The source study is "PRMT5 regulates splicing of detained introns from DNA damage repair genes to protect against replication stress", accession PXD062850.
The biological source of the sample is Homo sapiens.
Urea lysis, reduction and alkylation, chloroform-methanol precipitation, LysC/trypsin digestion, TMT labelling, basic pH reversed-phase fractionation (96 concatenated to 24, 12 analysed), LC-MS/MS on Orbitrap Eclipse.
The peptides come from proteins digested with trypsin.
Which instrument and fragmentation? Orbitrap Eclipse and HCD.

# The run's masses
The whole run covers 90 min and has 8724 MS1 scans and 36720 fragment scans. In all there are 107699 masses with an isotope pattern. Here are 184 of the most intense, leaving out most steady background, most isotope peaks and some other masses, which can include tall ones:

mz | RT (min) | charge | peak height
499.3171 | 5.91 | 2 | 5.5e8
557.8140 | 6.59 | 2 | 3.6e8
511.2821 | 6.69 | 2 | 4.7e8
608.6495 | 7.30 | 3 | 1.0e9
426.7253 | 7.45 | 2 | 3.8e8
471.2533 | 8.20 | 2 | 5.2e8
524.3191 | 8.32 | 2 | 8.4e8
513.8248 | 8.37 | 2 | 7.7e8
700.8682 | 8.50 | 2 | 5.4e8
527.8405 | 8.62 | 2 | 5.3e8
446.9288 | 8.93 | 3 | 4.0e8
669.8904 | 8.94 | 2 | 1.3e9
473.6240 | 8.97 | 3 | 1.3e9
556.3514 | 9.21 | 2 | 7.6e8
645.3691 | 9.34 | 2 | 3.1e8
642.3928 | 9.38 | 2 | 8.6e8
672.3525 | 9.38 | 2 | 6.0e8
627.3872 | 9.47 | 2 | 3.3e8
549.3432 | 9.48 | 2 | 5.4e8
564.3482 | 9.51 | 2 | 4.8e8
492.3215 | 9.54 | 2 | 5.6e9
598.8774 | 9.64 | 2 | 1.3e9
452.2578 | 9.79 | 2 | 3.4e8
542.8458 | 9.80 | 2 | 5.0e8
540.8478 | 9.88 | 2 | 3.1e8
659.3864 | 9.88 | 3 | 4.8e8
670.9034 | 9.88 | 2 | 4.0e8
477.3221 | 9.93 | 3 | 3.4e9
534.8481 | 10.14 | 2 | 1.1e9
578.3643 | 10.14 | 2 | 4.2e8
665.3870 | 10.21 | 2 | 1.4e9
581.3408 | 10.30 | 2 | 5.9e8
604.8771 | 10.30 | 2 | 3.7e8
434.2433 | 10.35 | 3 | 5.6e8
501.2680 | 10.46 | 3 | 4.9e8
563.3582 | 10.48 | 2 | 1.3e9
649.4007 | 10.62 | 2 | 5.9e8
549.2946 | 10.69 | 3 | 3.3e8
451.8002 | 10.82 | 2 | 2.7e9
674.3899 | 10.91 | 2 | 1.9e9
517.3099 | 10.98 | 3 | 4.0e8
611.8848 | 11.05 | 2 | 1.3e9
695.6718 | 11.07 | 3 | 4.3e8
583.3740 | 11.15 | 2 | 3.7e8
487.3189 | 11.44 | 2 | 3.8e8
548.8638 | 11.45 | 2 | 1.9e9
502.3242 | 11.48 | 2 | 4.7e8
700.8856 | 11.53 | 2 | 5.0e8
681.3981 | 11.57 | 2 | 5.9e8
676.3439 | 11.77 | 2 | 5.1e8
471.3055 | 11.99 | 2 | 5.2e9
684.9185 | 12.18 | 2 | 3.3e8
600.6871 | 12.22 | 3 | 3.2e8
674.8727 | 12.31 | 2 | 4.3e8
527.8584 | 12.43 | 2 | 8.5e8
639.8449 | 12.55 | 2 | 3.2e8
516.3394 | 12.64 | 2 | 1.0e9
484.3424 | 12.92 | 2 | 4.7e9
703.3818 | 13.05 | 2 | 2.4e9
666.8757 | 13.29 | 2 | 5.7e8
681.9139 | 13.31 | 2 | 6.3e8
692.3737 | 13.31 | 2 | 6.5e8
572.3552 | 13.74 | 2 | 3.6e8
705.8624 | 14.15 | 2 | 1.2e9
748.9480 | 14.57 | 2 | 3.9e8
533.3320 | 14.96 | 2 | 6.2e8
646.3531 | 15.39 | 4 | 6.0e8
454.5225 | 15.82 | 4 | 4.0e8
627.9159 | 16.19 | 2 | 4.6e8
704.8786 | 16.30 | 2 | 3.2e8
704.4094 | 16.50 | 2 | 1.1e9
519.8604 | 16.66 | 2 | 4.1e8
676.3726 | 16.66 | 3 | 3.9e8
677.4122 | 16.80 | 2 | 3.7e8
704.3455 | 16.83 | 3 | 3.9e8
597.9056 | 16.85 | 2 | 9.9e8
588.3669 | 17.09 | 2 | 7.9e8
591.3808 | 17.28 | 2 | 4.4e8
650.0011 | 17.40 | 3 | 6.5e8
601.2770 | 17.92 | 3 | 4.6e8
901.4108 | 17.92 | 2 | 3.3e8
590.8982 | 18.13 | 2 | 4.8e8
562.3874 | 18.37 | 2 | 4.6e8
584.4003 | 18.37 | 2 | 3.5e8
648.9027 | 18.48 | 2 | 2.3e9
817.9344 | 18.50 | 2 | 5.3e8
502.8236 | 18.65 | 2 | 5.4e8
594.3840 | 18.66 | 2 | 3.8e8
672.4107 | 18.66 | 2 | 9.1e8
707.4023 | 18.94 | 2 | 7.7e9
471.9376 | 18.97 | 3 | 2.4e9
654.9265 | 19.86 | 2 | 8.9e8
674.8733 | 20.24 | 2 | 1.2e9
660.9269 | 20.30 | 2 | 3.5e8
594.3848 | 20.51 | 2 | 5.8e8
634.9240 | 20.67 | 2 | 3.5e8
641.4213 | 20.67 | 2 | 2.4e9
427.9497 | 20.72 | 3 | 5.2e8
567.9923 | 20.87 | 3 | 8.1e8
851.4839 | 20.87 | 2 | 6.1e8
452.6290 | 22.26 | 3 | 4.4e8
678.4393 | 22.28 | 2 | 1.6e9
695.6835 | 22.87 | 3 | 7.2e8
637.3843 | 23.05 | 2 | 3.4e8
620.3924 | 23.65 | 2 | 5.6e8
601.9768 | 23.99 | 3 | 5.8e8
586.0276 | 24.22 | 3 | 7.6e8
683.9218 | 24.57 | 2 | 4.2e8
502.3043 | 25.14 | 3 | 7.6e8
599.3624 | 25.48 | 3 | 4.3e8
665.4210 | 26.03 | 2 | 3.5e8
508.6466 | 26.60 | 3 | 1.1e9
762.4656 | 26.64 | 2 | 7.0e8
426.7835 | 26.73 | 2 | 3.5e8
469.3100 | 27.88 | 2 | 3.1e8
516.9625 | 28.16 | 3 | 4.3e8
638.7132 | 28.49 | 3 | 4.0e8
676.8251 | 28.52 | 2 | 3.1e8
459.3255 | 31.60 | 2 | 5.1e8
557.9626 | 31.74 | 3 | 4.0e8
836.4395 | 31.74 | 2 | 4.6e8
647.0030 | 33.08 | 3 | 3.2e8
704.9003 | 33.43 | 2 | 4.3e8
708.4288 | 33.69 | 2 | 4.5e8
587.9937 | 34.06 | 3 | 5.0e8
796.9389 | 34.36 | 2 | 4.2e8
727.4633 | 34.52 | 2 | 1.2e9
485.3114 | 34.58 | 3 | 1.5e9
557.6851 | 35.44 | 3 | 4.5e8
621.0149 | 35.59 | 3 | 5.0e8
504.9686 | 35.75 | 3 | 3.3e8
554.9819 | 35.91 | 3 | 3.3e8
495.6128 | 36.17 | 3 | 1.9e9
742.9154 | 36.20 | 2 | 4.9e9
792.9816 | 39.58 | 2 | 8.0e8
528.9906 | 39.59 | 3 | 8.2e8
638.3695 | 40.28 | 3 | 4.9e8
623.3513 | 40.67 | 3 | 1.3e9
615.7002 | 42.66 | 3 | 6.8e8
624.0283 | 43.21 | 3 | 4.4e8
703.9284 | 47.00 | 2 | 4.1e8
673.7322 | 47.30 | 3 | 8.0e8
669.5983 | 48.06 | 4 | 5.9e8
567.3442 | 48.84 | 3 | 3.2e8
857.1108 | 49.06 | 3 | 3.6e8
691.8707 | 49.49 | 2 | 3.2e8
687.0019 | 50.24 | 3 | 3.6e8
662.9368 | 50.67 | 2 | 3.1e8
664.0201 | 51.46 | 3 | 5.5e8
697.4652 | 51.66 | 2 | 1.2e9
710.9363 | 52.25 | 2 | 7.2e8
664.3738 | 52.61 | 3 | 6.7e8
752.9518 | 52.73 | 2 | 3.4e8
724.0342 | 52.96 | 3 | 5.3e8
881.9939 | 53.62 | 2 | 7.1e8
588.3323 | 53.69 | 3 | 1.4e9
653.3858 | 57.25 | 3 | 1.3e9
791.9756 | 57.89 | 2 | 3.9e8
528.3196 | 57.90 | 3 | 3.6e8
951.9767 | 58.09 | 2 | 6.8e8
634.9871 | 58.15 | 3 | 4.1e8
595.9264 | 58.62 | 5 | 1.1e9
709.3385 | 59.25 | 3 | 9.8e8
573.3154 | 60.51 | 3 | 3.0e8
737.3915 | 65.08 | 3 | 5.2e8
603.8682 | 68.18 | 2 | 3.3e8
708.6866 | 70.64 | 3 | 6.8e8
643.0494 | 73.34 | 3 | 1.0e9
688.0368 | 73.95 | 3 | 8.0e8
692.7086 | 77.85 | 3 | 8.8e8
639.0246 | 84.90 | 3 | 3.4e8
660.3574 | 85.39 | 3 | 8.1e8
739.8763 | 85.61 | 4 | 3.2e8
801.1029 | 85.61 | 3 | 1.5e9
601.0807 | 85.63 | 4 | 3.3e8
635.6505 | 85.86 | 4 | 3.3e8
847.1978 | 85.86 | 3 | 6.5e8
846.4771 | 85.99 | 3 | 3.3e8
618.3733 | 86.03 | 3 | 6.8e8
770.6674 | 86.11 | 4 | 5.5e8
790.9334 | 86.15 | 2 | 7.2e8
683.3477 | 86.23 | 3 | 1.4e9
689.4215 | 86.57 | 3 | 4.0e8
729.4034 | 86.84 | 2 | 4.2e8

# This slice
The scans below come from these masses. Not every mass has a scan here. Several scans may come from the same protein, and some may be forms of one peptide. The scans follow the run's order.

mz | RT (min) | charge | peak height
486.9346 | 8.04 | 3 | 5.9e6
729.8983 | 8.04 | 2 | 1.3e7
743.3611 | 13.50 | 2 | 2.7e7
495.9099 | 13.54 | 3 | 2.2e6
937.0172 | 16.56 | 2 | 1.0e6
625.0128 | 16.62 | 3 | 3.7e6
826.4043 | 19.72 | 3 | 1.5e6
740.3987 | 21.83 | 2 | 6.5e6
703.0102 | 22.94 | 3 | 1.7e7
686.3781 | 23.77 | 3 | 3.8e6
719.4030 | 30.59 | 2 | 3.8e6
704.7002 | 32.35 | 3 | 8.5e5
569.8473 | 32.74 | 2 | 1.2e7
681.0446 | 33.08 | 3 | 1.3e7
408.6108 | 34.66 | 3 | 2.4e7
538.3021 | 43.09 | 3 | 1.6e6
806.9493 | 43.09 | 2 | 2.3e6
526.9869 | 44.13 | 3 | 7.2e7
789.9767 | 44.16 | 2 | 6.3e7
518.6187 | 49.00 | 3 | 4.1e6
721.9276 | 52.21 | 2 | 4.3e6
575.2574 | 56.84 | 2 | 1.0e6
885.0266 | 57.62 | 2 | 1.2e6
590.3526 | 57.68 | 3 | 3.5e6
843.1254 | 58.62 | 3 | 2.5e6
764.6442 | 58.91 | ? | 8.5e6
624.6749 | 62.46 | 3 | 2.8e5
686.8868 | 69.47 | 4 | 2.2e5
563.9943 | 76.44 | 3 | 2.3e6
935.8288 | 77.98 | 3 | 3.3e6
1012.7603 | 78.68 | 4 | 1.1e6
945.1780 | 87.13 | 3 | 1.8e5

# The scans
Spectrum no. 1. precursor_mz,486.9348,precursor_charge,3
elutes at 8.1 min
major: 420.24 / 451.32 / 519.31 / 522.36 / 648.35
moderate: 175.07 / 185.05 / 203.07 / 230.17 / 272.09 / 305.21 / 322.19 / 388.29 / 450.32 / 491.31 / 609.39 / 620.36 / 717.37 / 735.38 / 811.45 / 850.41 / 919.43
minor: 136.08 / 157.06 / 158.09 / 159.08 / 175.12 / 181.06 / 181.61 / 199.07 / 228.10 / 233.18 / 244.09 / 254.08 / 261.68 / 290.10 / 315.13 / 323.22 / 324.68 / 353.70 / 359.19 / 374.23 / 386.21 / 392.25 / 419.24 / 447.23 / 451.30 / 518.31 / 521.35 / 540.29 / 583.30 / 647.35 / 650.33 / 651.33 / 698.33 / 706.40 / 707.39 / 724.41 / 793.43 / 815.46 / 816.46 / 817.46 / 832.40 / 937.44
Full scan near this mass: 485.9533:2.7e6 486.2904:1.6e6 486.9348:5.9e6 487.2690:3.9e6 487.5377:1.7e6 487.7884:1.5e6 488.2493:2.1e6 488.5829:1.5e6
Top hit: [TMTpro]-DVESDSAK[TMTpro] - 99%
Explained peaks: 451.32 [y1 +K[TMTpro]]; 522.36 [y2 +A]; 261.68 [y2 2+]; 609.39 [y3 +S]; 724.41 [y4 +D]; 811.45 [y5 +S]; 420.24 [b1 +[TMTpro]-D]; 519.31 [b2 +V]; 648.35 [b3 +E]; 735.38 [b4 +S]; 850.41 [b5 +D]; 937.44 [b6 +S]; 706.40 [y4-H2O]; 707.39 [y4-NH3]; 353.70 [y4-H2O 2+]; 793.43 [y5-H2O]; 717.37 [b4-H2O]; 832.40 [b5-H2O]; 919.43 [b6-H2O]; 392.25 [a1]; 491.31 [a2]; 620.36 [a3]; 159.08 [internal SA]; 175.07 [internal SD-CO]; 185.05 [internal SD-H2O]; 203.07 [internal SD]; 272.09 [internal SDS-H2O]; 290.10 [internal SDS]; 305.21 [tag ion]

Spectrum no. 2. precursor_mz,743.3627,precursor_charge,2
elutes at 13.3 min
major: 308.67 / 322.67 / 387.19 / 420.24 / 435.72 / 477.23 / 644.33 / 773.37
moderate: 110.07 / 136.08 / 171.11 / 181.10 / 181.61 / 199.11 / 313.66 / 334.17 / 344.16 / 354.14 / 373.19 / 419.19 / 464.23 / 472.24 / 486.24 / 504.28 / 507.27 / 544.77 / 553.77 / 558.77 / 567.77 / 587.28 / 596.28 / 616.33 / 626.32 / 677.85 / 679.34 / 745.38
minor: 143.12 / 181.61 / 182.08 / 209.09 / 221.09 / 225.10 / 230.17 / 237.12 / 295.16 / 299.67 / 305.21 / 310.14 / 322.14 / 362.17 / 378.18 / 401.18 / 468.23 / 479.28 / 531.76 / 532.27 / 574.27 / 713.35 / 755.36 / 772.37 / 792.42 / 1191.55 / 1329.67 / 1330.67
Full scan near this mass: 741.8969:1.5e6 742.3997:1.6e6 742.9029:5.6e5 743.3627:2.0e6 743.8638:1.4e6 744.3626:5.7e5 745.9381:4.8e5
Top hit: [TMTpro]-DSHEPTYGIY - 99%
Explained peaks: 182.08 [y1 +Y]; 295.16 [y2 +I]; 713.35 [y6]; 420.24 [b1 +[TMTpro]-D]; 507.27 [b2 +S]; 644.33 [b3 +H]; 773.37 [b4 +E]; 435.72 [b5 2+ +P]; 486.24 [b6 2+ +T]; 567.77 [b7 2+ +Y]; 1191.55 [b8 +G]; 596.28 [b8 2+]; 334.17 [y3-H2O]; 626.32 [b3-H2O]; 755.36 [b4-H2O]; 477.23 [b6-H2O 2+]; 558.77 [b7-H2O 2+]; 587.28 [b8-H2O 2+]; 479.28 [a2]; 616.33 [a3]; 745.38 [a4]; 143.12 [internal GI-CO]; 171.11 [internal GI]; 181.10 [internal PT-H2O]; 199.11 [internal PT]; 221.09 [internal YG]; 225.10 [internal SH]; 322.14 [internal TYG]; 344.16 [internal PTY-H2O]; 354.14 [internal SHE]; 362.17 [internal PTY]; 419.19 [internal PTYG]; 532.27 [internal PTYGI]; 110.07 [imm H]; 136.08 [imm Y]; 305.21 [tag ion]

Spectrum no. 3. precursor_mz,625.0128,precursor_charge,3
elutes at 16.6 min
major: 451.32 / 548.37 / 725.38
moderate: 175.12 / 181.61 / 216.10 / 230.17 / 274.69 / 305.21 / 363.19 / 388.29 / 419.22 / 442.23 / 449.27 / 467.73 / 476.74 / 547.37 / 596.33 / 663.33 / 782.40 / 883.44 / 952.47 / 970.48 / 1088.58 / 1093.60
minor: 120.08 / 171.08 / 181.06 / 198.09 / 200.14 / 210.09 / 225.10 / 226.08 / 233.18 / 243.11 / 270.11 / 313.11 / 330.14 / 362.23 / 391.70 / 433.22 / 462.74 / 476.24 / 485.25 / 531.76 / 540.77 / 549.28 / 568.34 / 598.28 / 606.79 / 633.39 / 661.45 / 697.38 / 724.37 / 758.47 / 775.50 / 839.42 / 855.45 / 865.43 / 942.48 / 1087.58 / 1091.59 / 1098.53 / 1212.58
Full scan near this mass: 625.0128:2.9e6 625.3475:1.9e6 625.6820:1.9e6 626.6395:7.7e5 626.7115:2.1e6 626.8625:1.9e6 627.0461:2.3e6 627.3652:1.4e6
Top hit: [TMTpro]-GSFEGTSQNLPK[TMTpro] - 99%
Explained peaks: 451.32 [y1 +K[TMTpro]]; 548.37 [y2 +P]; 274.69 [y2 2+]; 661.45 [y3 +L]; 775.50 [y4 +N]; 362.23 [b1 +[TMTpro]-G]; 449.27 [b2 +S]; 596.33 [b3 +F]; 725.38 [b4 +E]; 782.40 [b5 +G]; 883.44 [b6 +T]; 970.48 [b7 +S]; 1098.53 [b8 +Q]; 1212.58 [b9 +N]; 758.47 [y4-NH3]; 865.43 [b6-H2O]; 952.47 [b7-H2O]; 568.34 [a3]; 697.38 [a4]; 855.45 [a6]; 942.48 [a7]; 198.09 [internal SQ-H2O]; 216.10 [internal SQ]; 243.11 [internal QN]; 330.14 [internal SQN]; 120.08 [imm F]; 305.21 [tag ion]

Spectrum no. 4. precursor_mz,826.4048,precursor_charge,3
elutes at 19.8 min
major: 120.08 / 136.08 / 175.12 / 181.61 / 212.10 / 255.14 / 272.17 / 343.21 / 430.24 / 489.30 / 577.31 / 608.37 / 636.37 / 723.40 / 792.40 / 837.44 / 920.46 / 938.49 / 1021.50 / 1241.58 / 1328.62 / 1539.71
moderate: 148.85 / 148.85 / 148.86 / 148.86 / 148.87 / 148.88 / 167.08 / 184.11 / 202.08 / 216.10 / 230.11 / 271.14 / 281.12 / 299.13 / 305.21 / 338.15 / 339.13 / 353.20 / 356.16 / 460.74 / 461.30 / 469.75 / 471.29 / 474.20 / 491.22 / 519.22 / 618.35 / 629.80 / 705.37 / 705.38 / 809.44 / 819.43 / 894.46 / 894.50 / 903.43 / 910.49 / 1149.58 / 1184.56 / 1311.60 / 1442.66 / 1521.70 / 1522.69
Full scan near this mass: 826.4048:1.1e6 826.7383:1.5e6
Top hit: [TMTpro]-PSFSNTPNSGYTQSQFSAPR - 99%
Explained peaks: 175.12 [y1 +R]; 272.17 [y2 +P]; 343.21 [y3 +A]; 430.24 [y4 +S]; 577.31 [y5 +F]; 705.37 [y6 +Q]; 792.40 [y7 +S]; 920.46 [y8 +Q]; 1021.50 [y9 +T]; 1184.56 [y10 +Y]; 1241.58 [y11 +G]; 1328.62 [y12 +S]; 1442.66 [y13 +N]; 1539.71 [y14 +P]; 489.30 [b2 +[TMTpro]-PS]; 636.37 [b3 +F]; 723.40 [b4 +S]; 837.44 [b5 +N]; 938.49 [b6 +T]; 1149.58 [b8 +PN]; 255.14 [y2-NH3]; 903.43 [y8-NH3]; 1311.60 [y12-NH3]; 1521.70 [y14-H2O]; 1522.69 [y14-NH3]; 471.29 [b2-H2O]; 618.35 [b3-H2O]; 705.38 [b4-H2O]; 819.43 [b5-H2O]; 461.30 [a2]; 608.37 [a3]; 809.44 [a5]; 910.49 [a6]; 184.11 [internal PN-CO]; 202.08 [internal SN]; 212.10 [internal PN]; 216.10 [internal NT]; 230.11 [internal TQ]; 281.12 [internal PNS-H2O]; 299.13 [internal PNS]; 356.16 [internal PNSG]; 491.22 [internal QSQF]; 519.22 [internal PNSGY]; 120.08 [imm F]; 136.08 [imm Y]; 305.21 [tag ion]

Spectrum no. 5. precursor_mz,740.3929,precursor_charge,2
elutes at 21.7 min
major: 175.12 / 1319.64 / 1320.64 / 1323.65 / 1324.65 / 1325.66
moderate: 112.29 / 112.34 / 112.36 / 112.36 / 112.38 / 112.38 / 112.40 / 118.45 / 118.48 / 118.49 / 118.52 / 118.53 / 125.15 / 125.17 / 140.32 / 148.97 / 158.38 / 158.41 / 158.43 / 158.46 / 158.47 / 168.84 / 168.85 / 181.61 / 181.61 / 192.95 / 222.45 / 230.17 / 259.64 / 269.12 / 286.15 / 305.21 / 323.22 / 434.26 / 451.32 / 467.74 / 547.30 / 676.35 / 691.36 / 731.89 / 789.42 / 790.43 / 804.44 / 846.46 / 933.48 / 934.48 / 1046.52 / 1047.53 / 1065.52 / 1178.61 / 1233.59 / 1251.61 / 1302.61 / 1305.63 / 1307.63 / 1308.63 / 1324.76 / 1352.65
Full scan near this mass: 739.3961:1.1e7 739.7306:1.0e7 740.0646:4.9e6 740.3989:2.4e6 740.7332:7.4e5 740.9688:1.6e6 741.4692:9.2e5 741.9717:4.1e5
Top hit: [TMTpro]-EQELEMLQR - 99%
Explained peaks: 175.12 [y1 +R]; 547.30 [y4 +MLQ]; 789.42 [y6 +LE]; 1046.52 [y8 +QE]; 434.26 [b1 +[TMTpro]-E]; 691.36 [b3 +QE]; 804.44 [b4 +L]; 933.48 [b5 +E]; 286.15 [y2-NH3]; 305.21 [tag ion]

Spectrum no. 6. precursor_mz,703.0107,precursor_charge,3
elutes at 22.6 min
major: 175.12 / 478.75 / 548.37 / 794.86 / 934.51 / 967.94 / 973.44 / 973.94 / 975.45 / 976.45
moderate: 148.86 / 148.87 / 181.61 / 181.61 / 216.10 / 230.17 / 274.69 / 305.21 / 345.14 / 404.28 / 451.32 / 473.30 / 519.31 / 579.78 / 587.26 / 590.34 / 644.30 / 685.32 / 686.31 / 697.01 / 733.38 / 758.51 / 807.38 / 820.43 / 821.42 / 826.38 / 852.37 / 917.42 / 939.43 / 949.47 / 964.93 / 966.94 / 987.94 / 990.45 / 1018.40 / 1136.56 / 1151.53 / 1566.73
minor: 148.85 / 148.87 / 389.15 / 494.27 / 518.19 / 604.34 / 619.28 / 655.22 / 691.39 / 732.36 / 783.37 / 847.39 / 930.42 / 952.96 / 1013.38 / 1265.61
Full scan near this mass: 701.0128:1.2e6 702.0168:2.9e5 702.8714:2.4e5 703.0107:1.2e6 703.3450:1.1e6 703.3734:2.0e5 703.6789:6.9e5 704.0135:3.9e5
Top hit: none found

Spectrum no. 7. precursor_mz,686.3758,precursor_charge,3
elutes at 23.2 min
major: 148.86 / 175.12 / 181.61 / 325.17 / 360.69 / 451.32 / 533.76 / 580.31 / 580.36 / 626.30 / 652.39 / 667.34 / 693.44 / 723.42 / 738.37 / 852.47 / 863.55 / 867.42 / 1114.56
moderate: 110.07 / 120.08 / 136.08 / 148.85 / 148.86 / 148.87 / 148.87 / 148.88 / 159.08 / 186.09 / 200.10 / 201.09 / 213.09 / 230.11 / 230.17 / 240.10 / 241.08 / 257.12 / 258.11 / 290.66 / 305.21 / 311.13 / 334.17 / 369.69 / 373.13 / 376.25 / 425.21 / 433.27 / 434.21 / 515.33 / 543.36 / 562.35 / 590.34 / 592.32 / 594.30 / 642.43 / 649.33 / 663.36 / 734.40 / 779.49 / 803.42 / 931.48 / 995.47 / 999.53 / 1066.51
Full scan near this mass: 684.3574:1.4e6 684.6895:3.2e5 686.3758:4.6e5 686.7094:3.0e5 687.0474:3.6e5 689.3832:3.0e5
Top hit: [TMTpro]-AGM[Oxidation]SAEQAQGLLEK[TMTpro] - 99%
Explained peaks: 451.32 [y1 +K[TMTpro]]; 580.36 [y2 +E]; 693.44 [y3 +L]; 863.55 [y5 +GL]; 376.25 [b1 +[TMTpro]-A]; 433.27 [b2 +G]; 580.31 [b3 +M[Oxidation]]; 667.34 [b4 +S]; 738.37 [b5 +A]; 867.42 [b6 +E]; 995.47 [b7 +Q]; 1066.51 [b8 +A]; 562.35 [y2-H2O]; 649.33 [b4-H2O]; 803.42 [b6-CH4SO]; 931.48 [b7-CH4SO]; 257.12 [internal AQG]; 305.21 [tag ion]

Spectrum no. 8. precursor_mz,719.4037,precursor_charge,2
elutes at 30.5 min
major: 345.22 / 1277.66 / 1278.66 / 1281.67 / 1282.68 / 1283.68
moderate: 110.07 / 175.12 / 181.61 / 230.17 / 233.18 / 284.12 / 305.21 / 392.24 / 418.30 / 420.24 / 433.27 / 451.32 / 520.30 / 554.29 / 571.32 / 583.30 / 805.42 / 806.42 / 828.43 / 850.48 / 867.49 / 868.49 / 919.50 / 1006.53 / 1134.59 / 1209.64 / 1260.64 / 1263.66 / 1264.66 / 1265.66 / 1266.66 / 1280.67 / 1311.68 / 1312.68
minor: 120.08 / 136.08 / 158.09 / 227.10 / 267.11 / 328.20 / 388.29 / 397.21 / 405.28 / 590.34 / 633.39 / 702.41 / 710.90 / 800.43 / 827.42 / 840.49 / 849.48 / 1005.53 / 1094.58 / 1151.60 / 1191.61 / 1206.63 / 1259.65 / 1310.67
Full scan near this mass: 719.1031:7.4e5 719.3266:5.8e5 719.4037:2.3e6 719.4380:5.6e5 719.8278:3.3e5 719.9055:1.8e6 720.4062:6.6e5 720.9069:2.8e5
Top hit: [TMTpro]-QSISFPEGLR - 99%
Explained peaks: 175.12 [y1 +R]; 345.22 [y3 +GL]; 571.32 [y5 +PE]; 805.42 [y7 +SF]; 1005.53 [y9 +SI]; 433.27 [b1 +[TMTpro]-Q]; 520.30 [b2 +S]; 633.39 [b3 +I]; 867.49 [b5 +SF]; 158.09 [y1-NH3]; 328.20 [y3-NH3]; 554.29 [y5-NH3]; 702.41 [b4-H2O]; 849.48 [b5-H2O]; 405.28 [a1]; 120.08 [imm F]; 305.21 [tag ion]

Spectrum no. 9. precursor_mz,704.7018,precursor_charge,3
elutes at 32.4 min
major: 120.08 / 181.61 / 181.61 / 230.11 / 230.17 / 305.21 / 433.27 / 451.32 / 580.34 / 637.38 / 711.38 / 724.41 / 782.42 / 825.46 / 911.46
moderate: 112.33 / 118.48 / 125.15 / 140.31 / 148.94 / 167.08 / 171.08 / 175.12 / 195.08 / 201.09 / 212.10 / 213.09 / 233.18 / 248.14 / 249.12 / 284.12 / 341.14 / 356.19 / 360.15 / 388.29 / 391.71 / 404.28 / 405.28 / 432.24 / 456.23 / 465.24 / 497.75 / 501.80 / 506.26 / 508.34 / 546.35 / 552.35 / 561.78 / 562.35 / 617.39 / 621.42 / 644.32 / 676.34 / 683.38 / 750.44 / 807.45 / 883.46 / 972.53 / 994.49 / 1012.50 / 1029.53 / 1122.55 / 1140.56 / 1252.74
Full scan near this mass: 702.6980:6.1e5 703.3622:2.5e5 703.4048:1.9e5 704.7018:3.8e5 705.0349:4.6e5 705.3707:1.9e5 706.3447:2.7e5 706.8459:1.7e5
Top hit: [TMTpro]-QFMAETQFTSGEK[TMTpro] - 99%
Explained peaks: 451.32 [y1 +K[TMTpro]]; 637.38 [y3 +GE]; 724.41 [y4 +S]; 825.46 [y5 +T]; 972.53 [y6 +F]; 433.27 [b1 +[TMTpro]-Q]; 580.34 [b2 +F]; 711.38 [b3 +M]; 782.42 [b4 +A]; 911.46 [b5 +E]; 1012.50 [b6 +T]; 1140.56 [b7 +Q]; 562.35 [y2-H2O]; 807.45 [y5-H2O]; 994.49 [b6-H2O]; 1122.55 [b7-H2O]; 405.28 [a1]; 552.35 [a2]; 683.38 [a3]; 883.46 [a5]; 201.09 [internal AE]; 212.10 [internal TQ-H2O]; 230.11 [internal TQ]; 249.12 [internal FT]; 120.08 [imm F]; 305.21 [tag ion]

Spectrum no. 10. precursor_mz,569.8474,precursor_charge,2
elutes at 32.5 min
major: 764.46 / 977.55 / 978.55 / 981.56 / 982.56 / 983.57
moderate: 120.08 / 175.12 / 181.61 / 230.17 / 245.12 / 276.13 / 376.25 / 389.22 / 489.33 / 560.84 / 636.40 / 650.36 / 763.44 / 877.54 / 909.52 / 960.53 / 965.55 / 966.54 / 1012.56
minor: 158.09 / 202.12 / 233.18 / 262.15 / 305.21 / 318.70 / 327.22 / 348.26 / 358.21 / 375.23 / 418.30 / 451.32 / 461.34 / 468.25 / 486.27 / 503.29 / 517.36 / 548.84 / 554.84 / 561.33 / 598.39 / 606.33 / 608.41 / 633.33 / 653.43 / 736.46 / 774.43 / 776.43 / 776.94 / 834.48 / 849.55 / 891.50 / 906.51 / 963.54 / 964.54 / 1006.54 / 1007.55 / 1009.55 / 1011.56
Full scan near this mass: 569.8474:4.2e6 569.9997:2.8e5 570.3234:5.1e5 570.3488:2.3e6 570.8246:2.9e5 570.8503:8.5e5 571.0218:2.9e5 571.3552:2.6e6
Top hit: [TMTpro]-ALFQLSR - 99%
Explained peaks: 175.12 [y1 +R]; 262.15 [y2 +S]; 375.23 [y3 +L]; 503.29 [y4 +Q]; 650.36 [y5 +F]; 763.44 [y6 +L]; 376.25 [b1 +[TMTpro]-A]; 489.33 [b2 +L]; 636.40 [b3 +F]; 764.46 [b4 +Q]; 877.54 [b5 +L]; 158.09 [y1-NH3]; 245.12 [y2-NH3]; 358.21 [y3-NH3]; 486.27 [y4-NH3]; 633.33 [y5-NH3]; 348.26 [a1]; 461.34 [a2]; 608.41 [a3]; 736.46 [a4]; 849.55 [a5]; 560.84 [precursor-H2O 2+]; 561.33 [precursor-NH3 2+]; 389.22 [internal LFQ]; 120.08 [imm F]; 305.21 [tag ion]

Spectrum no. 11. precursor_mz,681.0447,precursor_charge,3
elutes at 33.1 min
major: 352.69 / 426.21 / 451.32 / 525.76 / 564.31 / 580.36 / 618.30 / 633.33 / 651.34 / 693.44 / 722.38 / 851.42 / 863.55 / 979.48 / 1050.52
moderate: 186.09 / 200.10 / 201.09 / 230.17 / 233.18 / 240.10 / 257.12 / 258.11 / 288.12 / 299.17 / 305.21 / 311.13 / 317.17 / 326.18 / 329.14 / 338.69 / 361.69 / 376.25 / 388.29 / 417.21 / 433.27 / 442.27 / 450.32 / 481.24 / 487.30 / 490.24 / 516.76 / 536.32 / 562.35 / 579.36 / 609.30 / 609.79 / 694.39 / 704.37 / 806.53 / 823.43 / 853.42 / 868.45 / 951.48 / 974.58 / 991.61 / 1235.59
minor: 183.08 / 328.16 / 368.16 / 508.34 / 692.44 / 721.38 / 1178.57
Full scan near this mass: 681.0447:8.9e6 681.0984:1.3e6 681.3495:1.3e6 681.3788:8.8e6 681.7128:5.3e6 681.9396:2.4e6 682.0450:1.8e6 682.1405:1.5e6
Against scan 7, the neutral mass is about 15.99 Da lighter. The peaks in common include scan 7's b1, b2, y1, y2, y3 and y5. Moved by the same mass: that scan's b3 to 564.31, b4 to 651.34, b5 to 722.38, b6 to 851.42, b7 to 979.48.
Top hit: [TMTpro]-AGMSAEQAQGLLEK[TMTpro] - 99%
Explained peaks: 451.32 [y1 +K[TMTpro]]; 580.36 [y2 +E]; 693.44 [y3 +L]; 806.53 [y4 +L]; 863.55 [y5 +G]; 991.61 [y6 +Q]; 376.25 [b1 +[TMTpro]-A]; 433.27 [b2 +G]; 564.31 [b3 +M]; 651.34 [b4 +S]; 722.38 [b5 +A]; 851.42 [b6 +E]; 979.48 [b7 +Q]; 1050.52 [b8 +A]; 1178.57 [b9 +Q]; 1235.59 [b10 +G]; 562.35 [y2-H2O]; 974.58 [y6-NH3]; 487.30 [y6-H2O 2+]; 633.33 [b4-H2O]; 704.37 [b5-H2O]; 536.32 [a3]; 694.39 [a5]; 823.43 [a6]; 951.48 [a7]; 183.08 [internal AE-H2O]; 186.09 [internal QG]; 200.10 [internal QA]; 201.09 [internal AE]; 240.10 [internal EQ-H2O]; 257.12 [internal AQG]; 258.11 [internal EQ]; 288.12 [internal SAE]; 299.17 [internal QGL]; 311.13 [internal AEQ-H2O]; 328.16 [internal QAQ]; 329.14 [internal AEQ]; 305.21 [tag ion]

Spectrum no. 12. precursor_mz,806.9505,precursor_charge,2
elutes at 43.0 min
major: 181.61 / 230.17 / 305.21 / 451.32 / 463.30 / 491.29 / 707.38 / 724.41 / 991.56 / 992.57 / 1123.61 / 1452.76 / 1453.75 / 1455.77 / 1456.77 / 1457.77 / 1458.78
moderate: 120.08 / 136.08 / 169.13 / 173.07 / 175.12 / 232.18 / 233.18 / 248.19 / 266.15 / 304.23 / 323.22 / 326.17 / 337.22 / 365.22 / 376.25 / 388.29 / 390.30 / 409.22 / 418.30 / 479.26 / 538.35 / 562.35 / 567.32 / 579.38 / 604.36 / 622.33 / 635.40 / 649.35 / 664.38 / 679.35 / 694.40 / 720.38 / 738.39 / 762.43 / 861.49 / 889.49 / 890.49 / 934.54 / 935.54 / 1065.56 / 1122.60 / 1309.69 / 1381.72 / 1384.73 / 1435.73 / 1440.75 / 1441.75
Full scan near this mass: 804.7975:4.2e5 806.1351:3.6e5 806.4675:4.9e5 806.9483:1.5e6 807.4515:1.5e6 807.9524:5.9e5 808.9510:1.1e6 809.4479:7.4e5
Top hit: [TMTpro]-WMGPIPPAVNAR - 90%
Explained peaks: 175.12 [y1 +R]; 724.41 [y7]; 934.54 [y9 +PI]; 991.56 [y10 +G]; 1122.60 [y11 +M]; 491.29 [b1 +[TMTpro]-W]; 622.33 [b2 +M]; 679.35 [b3 +G]; 889.49 [b5 +PI]; 707.38 [y7-NH3]; 463.30 [a1]; 861.49 [a5]; 266.15 [internal PPA]; 365.22 [internal GPIP]; 479.26 [internal PPAVN]; 305.21 [tag ion]

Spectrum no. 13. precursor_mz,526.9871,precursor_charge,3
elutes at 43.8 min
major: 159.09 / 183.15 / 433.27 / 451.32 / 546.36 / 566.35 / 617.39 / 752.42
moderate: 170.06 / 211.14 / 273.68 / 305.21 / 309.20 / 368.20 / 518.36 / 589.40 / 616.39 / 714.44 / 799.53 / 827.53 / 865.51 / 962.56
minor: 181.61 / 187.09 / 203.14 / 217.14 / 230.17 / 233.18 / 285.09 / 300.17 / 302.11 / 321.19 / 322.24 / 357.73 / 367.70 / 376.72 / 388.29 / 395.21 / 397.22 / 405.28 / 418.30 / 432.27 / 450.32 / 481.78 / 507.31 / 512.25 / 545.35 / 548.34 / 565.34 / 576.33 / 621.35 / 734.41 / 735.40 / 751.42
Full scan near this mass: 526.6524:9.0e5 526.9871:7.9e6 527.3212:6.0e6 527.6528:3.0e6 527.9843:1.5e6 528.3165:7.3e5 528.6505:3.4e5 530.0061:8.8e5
Top hit: [TMTpro]-QLAPIWDK[TMTpro] - 99%
Explained peaks: 451.32 [y1 +K[TMTpro]]; 566.35 [y2 +D]; 752.42 [y3 +W]; 376.72 [y3 2+]; 865.51 [y4 +I]; 962.56 [y5 +P]; 481.78 [y5 2+]; 433.27 [b1 +[TMTpro]-Q]; 546.36 [b2 +L]; 617.39 [b3 +A]; 714.44 [b4 +P]; 827.53 [b5 +I]; 548.34 [y2-H2O]; 734.41 [y3-H2O]; 735.40 [y3-NH3]; 368.20 [y3-NH3 2+]; 405.28 [a1]; 518.36 [a2]; 589.40 [a3]; 799.53 [a5]; 183.15 [internal PI-CO]; 211.14 [internal PI]; 300.17 [internal IW]; 302.11 [internal WD]; 397.22 [internal PIW]; 512.25 [internal PIWD]; 159.09 [imm W]; 305.21 [tag ion]

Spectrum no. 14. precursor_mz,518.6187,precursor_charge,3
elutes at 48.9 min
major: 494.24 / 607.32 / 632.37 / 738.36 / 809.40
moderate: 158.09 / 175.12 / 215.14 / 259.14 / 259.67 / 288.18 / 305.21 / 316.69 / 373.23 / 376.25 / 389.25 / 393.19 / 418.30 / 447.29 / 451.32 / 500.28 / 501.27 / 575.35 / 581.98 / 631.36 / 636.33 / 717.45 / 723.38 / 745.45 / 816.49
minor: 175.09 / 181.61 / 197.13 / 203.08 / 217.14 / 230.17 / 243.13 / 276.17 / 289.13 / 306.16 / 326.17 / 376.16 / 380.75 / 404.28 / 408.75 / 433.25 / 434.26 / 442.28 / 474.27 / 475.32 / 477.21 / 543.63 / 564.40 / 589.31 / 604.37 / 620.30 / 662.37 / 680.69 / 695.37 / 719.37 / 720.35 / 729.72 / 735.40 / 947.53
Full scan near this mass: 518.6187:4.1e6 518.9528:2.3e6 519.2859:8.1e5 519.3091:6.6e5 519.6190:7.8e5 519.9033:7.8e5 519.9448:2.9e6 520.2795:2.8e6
Top hit: [TMTpro]-AAAGGLAMLTSMR - 99%
Explained peaks: 175.12 [y1 +R]; 306.16 [y2 +M]; 393.19 [y3 +S]; 494.24 [y4 +T]; 607.32 [y5 +L]; 738.36 [y6 +M]; 809.40 [y7 +A]; 376.25 [b1 +[TMTpro]-A]; 447.29 [b2 +A]; 575.35 [b4 +AG]; 632.37 [b5 +G]; 745.45 [b6 +L]; 816.49 [b7 +A]; 947.53 [b8 +M]; 158.09 [y1-NH3]; 289.13 [y2-NH3]; 376.16 [y3-NH3]; 477.21 [y4-NH3]; 589.31 [y5-H2O]; 720.35 [y6-H2O]; 604.37 [a5]; 717.45 [a6]; 175.09 [internal AM-CO]; 197.13 [internal LT-H2O]; 203.08 [internal AM]; 215.14 [internal LT]; 305.21 [tag ion]

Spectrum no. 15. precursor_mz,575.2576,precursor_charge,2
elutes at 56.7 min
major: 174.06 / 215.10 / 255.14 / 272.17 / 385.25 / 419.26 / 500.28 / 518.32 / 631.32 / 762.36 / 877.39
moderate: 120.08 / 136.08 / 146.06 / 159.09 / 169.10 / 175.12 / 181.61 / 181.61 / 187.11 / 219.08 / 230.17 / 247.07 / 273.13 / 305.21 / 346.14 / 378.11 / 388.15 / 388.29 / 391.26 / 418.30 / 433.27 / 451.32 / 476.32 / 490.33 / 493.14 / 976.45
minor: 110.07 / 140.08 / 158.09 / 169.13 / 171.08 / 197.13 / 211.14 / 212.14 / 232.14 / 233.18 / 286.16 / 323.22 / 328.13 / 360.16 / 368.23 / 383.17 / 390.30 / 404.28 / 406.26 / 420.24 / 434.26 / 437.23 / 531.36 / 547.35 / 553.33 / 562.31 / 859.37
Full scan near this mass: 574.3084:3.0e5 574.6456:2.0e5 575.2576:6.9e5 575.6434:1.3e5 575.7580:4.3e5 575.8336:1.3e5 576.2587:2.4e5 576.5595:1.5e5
Top hit: [Acetyl]-MVDMMDLPR - 99%
Explained peaks: 175.12 [y1 +R]; 272.17 [y2 +P]; 385.25 [y3 +L]; 500.28 [y4 +D]; 631.32 [y5 +M]; 762.36 [y6 +M]; 877.39 [y7 +D]; 976.45 [y8 +V]; 174.06 [b1 +[Acetyl]-M]; 273.13 [b2 +V]; 388.15 [b3 +D]; 158.09 [y1-NH3]; 255.14 [y2-NH3]; 368.23 [y3-NH3]; 859.37 [y7-H2O]; 146.06 [a1]; 360.16 [a3]; 187.11 [internal VD-CO]; 211.14 [internal LP]; 215.10 [internal VD]; 219.08 [internal DM-CO]; 247.07 [internal DM]; 346.14 [internal VDM]; 378.11 [internal DMM]; 493.14 [internal DMMD]

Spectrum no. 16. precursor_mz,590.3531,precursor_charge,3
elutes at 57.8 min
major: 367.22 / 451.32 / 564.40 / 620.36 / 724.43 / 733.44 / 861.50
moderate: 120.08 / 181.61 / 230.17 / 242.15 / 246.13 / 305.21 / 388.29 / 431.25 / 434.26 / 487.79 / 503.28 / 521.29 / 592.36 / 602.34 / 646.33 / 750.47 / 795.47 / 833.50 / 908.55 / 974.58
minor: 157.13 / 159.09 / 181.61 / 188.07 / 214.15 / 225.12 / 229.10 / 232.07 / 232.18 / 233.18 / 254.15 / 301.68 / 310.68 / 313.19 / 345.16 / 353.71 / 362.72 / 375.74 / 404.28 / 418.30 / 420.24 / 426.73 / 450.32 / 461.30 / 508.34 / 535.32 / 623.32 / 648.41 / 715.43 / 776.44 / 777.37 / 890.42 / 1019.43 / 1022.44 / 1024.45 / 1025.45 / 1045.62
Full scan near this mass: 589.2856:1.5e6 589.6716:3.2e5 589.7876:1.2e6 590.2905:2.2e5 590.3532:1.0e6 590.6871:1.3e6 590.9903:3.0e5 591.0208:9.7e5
Top hit: [TMTpro]-ESVLQLAC[Carbamidomethyl]LK[TMTpro] - 99%
Explained peaks: 451.32 [y1 +K[TMTpro]]; 564.40 [y2 +L]; 724.43 [y3 +C[Carbamidomethyl]]; 362.72 [y3 2+]; 795.47 [y4 +A]; 908.55 [y5 +L]; 434.26 [b1 +[TMTpro]-E]; 521.29 [b2 +S]; 620.36 [b3 +V]; 733.44 [b4 +L]; 861.50 [b5 +Q]; 974.58 [b6 +L]; 1045.62 [b7 +A]; 503.28 [b2-H2O]; 602.34 [b3-H2O]; 715.43 [b4-H2O]; 592.36 [a3]; 833.50 [a5]; 214.15 [internal LQ-CO]; 232.07 [internal AC[Carbamidomethyl]]; 242.15 [internal LQ]; 313.19 [internal QLA]; 345.16 [internal LAC[Carbamidomethyl]]; 305.21 [tag ion]

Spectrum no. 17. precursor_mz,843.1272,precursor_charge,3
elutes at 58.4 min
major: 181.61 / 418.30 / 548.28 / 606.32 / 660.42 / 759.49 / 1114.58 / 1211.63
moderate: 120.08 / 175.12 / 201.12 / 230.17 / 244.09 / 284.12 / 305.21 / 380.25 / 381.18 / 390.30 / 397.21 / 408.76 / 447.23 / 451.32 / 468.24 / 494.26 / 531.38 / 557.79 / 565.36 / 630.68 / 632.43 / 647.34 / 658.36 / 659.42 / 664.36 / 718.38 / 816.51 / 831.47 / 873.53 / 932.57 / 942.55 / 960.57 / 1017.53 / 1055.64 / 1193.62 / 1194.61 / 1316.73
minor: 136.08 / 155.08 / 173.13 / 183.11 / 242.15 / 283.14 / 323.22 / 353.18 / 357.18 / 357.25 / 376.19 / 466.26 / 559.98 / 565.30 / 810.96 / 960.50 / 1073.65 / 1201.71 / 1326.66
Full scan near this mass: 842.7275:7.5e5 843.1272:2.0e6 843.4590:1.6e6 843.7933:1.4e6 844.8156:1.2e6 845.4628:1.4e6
Top hit: [TMTpro]-ILEVGGSLQDPPGELAVTANSR - 99%
Explained peaks: 175.12 [y1 +R]; 376.19 [y3 +NS]; 447.23 [y4 +A]; 548.28 [y5 +T]; 647.34 [y6 +V]; 718.38 [y7 +A]; 831.47 [y8 +L]; 960.50 [y9 +E]; 1017.53 [y10 +G]; 1114.58 [y11 +P]; 557.79 [y11 2+]; 1211.63 [y12 +P]; 606.32 [y12 2+]; 1326.66 [y13 +D]; 418.30 [b1 +[TMTpro]-I]; 531.38 [b2 +L]; 660.42 [b3 +E]; 759.49 [b4 +V]; 816.51 [b5 +G]; 873.53 [b6 +G]; 960.57 [b7 +S]; 1073.65 [b8 +L]; 1201.71 [b9 +Q]; 1316.73 [b10 +D]; 1193.62 [y12-H2O]; 1194.61 [y12-NH3]; 942.55 [b7-H2O]; 1055.64 [b8-H2O]; 390.30 [a1]; 632.43 [a3]; 932.57 [a7]; 155.08 [internal PG]; 173.13 [internal SL-CO]; 183.11 [internal SL-H2O]; 201.12 [internal SL]; 242.15 [internal LQ]; 244.09 [internal QD]; 284.12 [internal PGE]; 357.18 [internal LQD]; 381.18 [internal PPGE]; 397.21 [internal PGEL]; 468.24 [internal PGELA]; 494.26 [internal PPGEL]; 565.30 [internal PPGELA]; 305.21 [tag ion]

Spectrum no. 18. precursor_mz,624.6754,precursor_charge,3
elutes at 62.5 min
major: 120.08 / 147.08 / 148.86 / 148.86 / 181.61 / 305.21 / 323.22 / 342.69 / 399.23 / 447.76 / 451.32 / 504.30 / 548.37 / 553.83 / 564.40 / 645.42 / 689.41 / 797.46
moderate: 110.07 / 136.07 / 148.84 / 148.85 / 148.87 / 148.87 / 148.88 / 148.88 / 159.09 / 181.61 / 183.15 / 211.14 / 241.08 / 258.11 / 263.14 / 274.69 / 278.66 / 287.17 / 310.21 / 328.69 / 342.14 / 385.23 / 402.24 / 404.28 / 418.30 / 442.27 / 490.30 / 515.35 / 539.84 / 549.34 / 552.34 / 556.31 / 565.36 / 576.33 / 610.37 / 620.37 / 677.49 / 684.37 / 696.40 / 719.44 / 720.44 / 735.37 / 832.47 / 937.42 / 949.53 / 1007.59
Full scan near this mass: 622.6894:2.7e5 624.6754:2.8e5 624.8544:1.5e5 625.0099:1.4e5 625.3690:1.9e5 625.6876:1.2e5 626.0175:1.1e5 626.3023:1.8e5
Top hit: [TMTpro]-HNQLPLVIEFTEQ - 99%
Explained peaks: 147.08 [y1 +Q]; 442.27 [b1 +[TMTpro]-H]; 556.31 [b2 +N]; 278.66 [b2 2+]; 684.37 [b3 +Q]; 342.69 [b3 2+]; 797.46 [b4 +L]; 399.23 [b4 2+]; 447.76 [b5 2+ +P]; 1007.59 [b6 +L]; 504.30 [b6 2+]; 553.83 [b7 2+ +V]; 610.37 [b8 2+ +I]; 258.11 [y2-H2O]; 310.21 [internal PLV]; 552.34 [internal PLVIE]; 110.07 [imm H]; 120.08 [imm F]; 305.21 [tag ion]

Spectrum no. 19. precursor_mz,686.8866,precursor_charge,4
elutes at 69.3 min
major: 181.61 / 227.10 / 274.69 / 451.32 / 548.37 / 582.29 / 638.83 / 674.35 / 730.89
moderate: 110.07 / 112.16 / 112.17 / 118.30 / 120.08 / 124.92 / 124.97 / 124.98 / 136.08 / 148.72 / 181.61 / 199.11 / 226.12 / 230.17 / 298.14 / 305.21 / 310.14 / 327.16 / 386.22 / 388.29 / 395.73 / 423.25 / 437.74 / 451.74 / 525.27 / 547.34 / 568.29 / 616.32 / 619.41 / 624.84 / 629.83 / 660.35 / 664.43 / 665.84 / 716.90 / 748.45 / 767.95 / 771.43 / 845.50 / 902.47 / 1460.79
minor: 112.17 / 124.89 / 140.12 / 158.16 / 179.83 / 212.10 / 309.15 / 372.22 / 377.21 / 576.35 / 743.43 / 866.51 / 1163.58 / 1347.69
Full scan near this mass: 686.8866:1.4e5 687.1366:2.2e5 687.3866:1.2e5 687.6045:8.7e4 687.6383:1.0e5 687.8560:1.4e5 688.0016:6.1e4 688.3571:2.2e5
Top hit: [TMTpro]-LESHMFNIAILPQTPEAPK[TMTpro] - 99%
Explained peaks: 451.32 [y1 +K[TMTpro]]; 548.37 [y2 +P]; 274.69 [y2 2+]; 619.41 [y3 +A]; 748.45 [y4 +E]; 845.50 [y5 +P]; 423.25 [y5 2+]; 547.34 [b2 +[TMTpro]-LE]; 771.43 [b4 +SH]; 386.22 [b4 2+]; 902.47 [b5 +M]; 451.74 [b5 2+]; 525.27 [b6 2+ +F]; 1163.58 [b7 +N]; 582.29 [b7 2+]; 638.83 [b8 2+ +I]; 1347.69 [b9 +A]; 674.35 [b9 2+]; 1460.79 [b10 +I]; 730.89 [b10 2+]; 377.21 [b4-H2O 2+]; 629.83 [b8-H2O 2+]; 665.84 [b9-NH3 2+]; 743.43 [a4]; 199.11 [internal TP]; 226.12 [internal PQ]; 227.10 [internal PE]; 298.14 [internal PEA]; 309.15 [internal PQT-H2O]; 327.16 [internal PQT]; 110.07 [imm H]; 120.08 [imm F]; 305.21 [tag ion]

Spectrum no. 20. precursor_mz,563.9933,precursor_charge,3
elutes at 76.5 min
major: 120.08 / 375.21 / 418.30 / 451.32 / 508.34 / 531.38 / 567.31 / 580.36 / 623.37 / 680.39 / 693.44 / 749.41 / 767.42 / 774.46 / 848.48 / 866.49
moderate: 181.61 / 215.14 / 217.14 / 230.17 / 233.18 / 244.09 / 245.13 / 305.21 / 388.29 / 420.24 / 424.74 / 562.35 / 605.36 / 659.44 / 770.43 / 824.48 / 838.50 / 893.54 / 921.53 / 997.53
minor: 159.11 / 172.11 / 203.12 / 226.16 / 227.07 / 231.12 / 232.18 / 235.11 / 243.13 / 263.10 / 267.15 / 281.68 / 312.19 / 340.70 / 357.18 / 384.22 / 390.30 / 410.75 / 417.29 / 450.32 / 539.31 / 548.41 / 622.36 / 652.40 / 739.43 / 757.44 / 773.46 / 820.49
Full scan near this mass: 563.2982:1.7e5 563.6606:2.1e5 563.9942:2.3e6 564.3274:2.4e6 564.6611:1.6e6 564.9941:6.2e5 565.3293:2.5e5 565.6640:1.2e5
Top hit: [TMTpro]-DFLSVMLEK[TMTpro] - 99%
Explained peaks: 451.32 [y1 +K[TMTpro]]; 226.16 [y1 2+]; 580.36 [y2 +E]; 693.44 [y3 +L]; 824.48 [y4 +M]; 420.24 [b1 +[TMTpro]-D]; 567.31 [b2 +F]; 680.39 [b3 +L]; 767.42 [b4 +S]; 866.49 [b5 +V]; 997.53 [b6 +M]; 562.35 [y2-H2O]; 281.68 [y2-H2O 2+]; 749.41 [b4-H2O]; 848.48 [b5-H2O]; 539.31 [a2]; 652.40 [a3]; 739.43 [a4]; 838.50 [a5]; 203.12 [internal VM-CO]; 215.14 [internal LE-CO]; 217.14 [internal ML-CO]; 231.12 [internal VM]; 243.13 [internal LE]; 245.13 [internal ML]; 120.08 [imm F]; 305.21 [tag ion]

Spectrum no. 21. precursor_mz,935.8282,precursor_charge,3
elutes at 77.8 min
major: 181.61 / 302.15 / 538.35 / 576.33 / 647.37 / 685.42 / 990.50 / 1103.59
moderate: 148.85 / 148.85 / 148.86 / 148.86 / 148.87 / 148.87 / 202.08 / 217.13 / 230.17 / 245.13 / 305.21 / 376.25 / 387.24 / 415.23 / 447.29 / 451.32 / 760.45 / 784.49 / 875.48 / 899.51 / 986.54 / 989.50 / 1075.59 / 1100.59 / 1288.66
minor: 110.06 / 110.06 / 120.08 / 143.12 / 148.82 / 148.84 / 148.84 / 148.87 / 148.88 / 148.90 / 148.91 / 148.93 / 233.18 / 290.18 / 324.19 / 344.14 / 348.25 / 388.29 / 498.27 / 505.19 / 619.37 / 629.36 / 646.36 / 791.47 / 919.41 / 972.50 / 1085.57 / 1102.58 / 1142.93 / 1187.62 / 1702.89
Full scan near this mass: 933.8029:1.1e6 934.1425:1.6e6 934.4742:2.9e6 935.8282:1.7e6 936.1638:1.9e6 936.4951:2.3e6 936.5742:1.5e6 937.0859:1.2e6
Top hit: [TMTpro]-AAEAIDDIPFGITSNSDVFSK[TMTpro] - 99%
Explained peaks: 451.32 [y1 +K[TMTpro]]; 538.35 [y2 +S]; 685.42 [y3 +F]; 784.49 [y4 +V]; 899.51 [y5 +D]; 986.54 [y6 +S]; 1100.59 [y7 +N]; 1187.62 [y8 +S]; 1288.66 [y9 +T]; 1702.89 [y13]; 376.25 [b1 +[TMTpro]-A]; 447.29 [b2 +A]; 576.33 [b3 +E]; 647.37 [b4 +A]; 760.45 [b5 +I]; 875.48 [b6 +D]; 990.50 [b7 +D]; 1103.59 [b8 +I]; 629.36 [b4-H2O]; 972.50 [b7-H2O]; 1085.57 [b8-H2O]; 348.25 [a1]; 619.37 [a4]; 1075.59 [a8]; 202.08 [internal SN]; 217.13 [internal PF-CO]; 245.13 [internal PF]; 302.15 [internal PFG]; 344.14 [internal IDD]; 415.23 [internal IPFG]; 120.08 [imm F]; 305.21 [tag ion]

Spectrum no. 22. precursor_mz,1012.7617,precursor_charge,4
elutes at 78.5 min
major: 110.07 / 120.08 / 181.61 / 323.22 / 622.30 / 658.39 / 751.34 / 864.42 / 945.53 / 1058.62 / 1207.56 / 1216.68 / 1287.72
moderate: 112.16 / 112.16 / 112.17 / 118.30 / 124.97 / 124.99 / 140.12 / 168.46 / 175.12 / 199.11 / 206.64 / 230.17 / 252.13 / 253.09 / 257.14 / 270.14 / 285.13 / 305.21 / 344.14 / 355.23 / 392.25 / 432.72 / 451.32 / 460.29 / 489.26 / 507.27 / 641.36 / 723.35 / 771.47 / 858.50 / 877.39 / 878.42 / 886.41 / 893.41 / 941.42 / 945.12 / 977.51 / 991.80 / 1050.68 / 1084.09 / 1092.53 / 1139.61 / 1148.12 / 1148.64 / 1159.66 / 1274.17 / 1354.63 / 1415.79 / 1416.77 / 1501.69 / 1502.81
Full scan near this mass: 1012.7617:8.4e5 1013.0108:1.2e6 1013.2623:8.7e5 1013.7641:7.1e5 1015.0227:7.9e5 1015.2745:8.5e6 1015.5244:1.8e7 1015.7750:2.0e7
Top hit: no confident match

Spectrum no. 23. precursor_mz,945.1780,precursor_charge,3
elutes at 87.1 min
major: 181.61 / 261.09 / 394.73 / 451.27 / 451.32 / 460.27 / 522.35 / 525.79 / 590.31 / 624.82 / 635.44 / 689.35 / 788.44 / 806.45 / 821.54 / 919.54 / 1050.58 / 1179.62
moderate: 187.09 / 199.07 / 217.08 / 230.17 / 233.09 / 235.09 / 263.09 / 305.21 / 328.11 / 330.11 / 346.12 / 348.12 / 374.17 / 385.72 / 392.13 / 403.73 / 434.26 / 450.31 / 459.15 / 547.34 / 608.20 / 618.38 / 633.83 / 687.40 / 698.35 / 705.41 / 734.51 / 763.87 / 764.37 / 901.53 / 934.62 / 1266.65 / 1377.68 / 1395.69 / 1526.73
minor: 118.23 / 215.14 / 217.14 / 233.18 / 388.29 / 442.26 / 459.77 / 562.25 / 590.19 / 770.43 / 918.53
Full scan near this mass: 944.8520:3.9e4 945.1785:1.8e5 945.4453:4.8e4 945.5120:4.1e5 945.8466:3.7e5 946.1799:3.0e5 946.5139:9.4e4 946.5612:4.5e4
Top hit: [TMTpro]-EIASTLMESEMMEILSVLAK[TMTpro] - 99%
Explained peaks: 451.32 [y1 +K[TMTpro]]; 522.35 [y2 +A]; 635.44 [y3 +L]; 734.51 [y4 +V]; 821.54 [y5 +S]; 934.62 [y6 +L]; 434.26 [b1 +[TMTpro]-E]; 547.34 [b2 +I]; 618.38 [b3 +A]; 705.41 [b4 +S]; 806.45 [b5 +T]; 919.54 [b6 +L]; 1050.58 [b7 +M]; 1179.62 [b8 +E]; 1266.65 [b9 +S]; 1395.69 [b10 +E]; 1526.73 [b11 +M]; 687.40 [b4-H2O]; 788.44 [b5-H2O]; 901.53 [b6-H2O]; 1377.68 [b10-H2O]; 199.07 [internal ES-H2O]; 215.14 [internal TL]; 217.08 [internal ES]; 233.09 [internal ME-CO]; 235.09 [internal MM-CO]; 261.09 [internal ME]; 263.09 [internal MM]; 328.11 [internal ESE-H2O]; 330.11 [internal MES-H2O]; 346.12 [internal ESE]; 348.12 [internal MES]; 374.17 [internal LME]; 392.13 [internal EMM]; 305.21 [tag ion]

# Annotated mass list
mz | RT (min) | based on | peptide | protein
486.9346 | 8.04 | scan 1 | [TMTpro]-DVESDSAK[TMTpro] | P4HB
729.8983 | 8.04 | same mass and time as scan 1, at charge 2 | [TMTpro]-DVESDSAK[TMTpro] | P4HB
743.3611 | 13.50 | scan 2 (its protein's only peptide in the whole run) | [TMTpro]-DSHEPTYGIY | MRPL38 (rests on one peptide)
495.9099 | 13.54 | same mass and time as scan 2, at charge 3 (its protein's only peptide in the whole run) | [TMTpro]-DSHEPTYGIY | MRPL38 (rests on one peptide)
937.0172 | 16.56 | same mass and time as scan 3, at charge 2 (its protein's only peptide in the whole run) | [TMTpro]-GSFEGTSQNLPK[TMTpro] | ZCCHC9 (rests on one peptide)
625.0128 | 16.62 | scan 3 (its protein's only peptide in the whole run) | [TMTpro]-GSFEGTSQNLPK[TMTpro] | ZCCHC9 (rests on one peptide)
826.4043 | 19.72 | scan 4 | [TMTpro]-PSFSNTPNSGYTQSQFSAPR | CAPRIN1
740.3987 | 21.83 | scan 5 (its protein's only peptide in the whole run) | [TMTpro]-EQELEMLQR | CACTIN (rests on one peptide)
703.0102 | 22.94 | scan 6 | not assigned | -
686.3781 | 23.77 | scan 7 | [TMTpro]-AGM[Oxidation]SAEQAQGLLEK[TMTpro] | GSTK1
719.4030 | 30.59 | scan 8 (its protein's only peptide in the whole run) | [TMTpro]-QSISFPEGLR | FARP2 (rests on one peptide)
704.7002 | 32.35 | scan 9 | [TMTpro]-QFMAETQFTSGEK[TMTpro] | CAPRIN1
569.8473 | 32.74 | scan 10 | [TMTpro]-ALFQLSR | UNC45A
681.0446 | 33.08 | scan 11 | [TMTpro]-AGMSAEQAQGLLEK[TMTpro] | GSTK1
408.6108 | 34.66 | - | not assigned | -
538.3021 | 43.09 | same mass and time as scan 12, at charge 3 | [TMTpro]-WMGPIPPAVNAR | GSTK1
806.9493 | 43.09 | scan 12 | [TMTpro]-WMGPIPPAVNAR | GSTK1
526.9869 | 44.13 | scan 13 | [TMTpro]-QLAPIWDK[TMTpro] | P4HB
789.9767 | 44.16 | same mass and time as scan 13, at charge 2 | [TMTpro]-QLAPIWDK[TMTpro] | P4HB
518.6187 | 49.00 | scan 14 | [TMTpro]-AAAGGLAMLTSMR | UNC45A
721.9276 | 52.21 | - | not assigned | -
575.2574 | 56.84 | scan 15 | [Acetyl]-MVDMMDLPR | RPA3
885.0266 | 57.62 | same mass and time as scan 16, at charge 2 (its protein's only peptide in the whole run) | [TMTpro]-ESVLQLAC[Carbamidomethyl]LK[TMTpro] | RAD54L2 (rests on one peptide)
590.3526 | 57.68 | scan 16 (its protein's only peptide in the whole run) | [TMTpro]-ESVLQLAC[Carbamidomethyl]LK[TMTpro] | RAD54L2 (rests on one peptide)
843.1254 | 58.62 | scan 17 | [TMTpro]-ILEVGGSLQDPPGELAVTANSR | UNC45A
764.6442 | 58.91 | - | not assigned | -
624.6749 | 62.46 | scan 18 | [TMTpro]-HNQLPLVIEFTEQ | P4HB
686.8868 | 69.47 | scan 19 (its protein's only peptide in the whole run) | [TMTpro]-LESHMFNIAILPQTPEAPK[TMTpro] | FRAS1 (rests on one peptide)
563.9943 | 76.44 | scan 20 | [TMTpro]-DFLSVMLEK[TMTpro] | GSTK1
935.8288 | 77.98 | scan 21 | [TMTpro]-AAEAIDDIPFGITSNSDVFSK[TMTpro] | P4HB
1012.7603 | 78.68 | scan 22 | not assigned | -
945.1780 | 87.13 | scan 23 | [TMTpro]-EIASTLMESEMMEILSVLAK[TMTpro] | UNC45A

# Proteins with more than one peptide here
- Scans 1, 13, 18 and 21: 4 peptides of Protein disulfide-isomerase (P4HB, P07237). These scans cover residues 163-170, 175-195, 231-243 and 402-409 of its 508 residues.
- Scans 4 and 9: 2 peptides of Caprin-1 (CAPRIN1, Q14444). These scans cover residues 298-310 and 641-660 of its 709 residues.
- Scans 7, 11, 12 and 20: 3 peptides of Glutathione S-transferase kappa 1 (GSTK1, Q9Y2Q3). These scans cover residues 86-94, 145-158 and 214-225 of its 226 residues.
- Scans 10, 14, 17 and 23: 4 peptides of Protein unc-45 homolog A (UNC45A, Q9H3U1). These scans cover residues 347-368, 573-579, 837-849 and 895-914 of its 944 residues.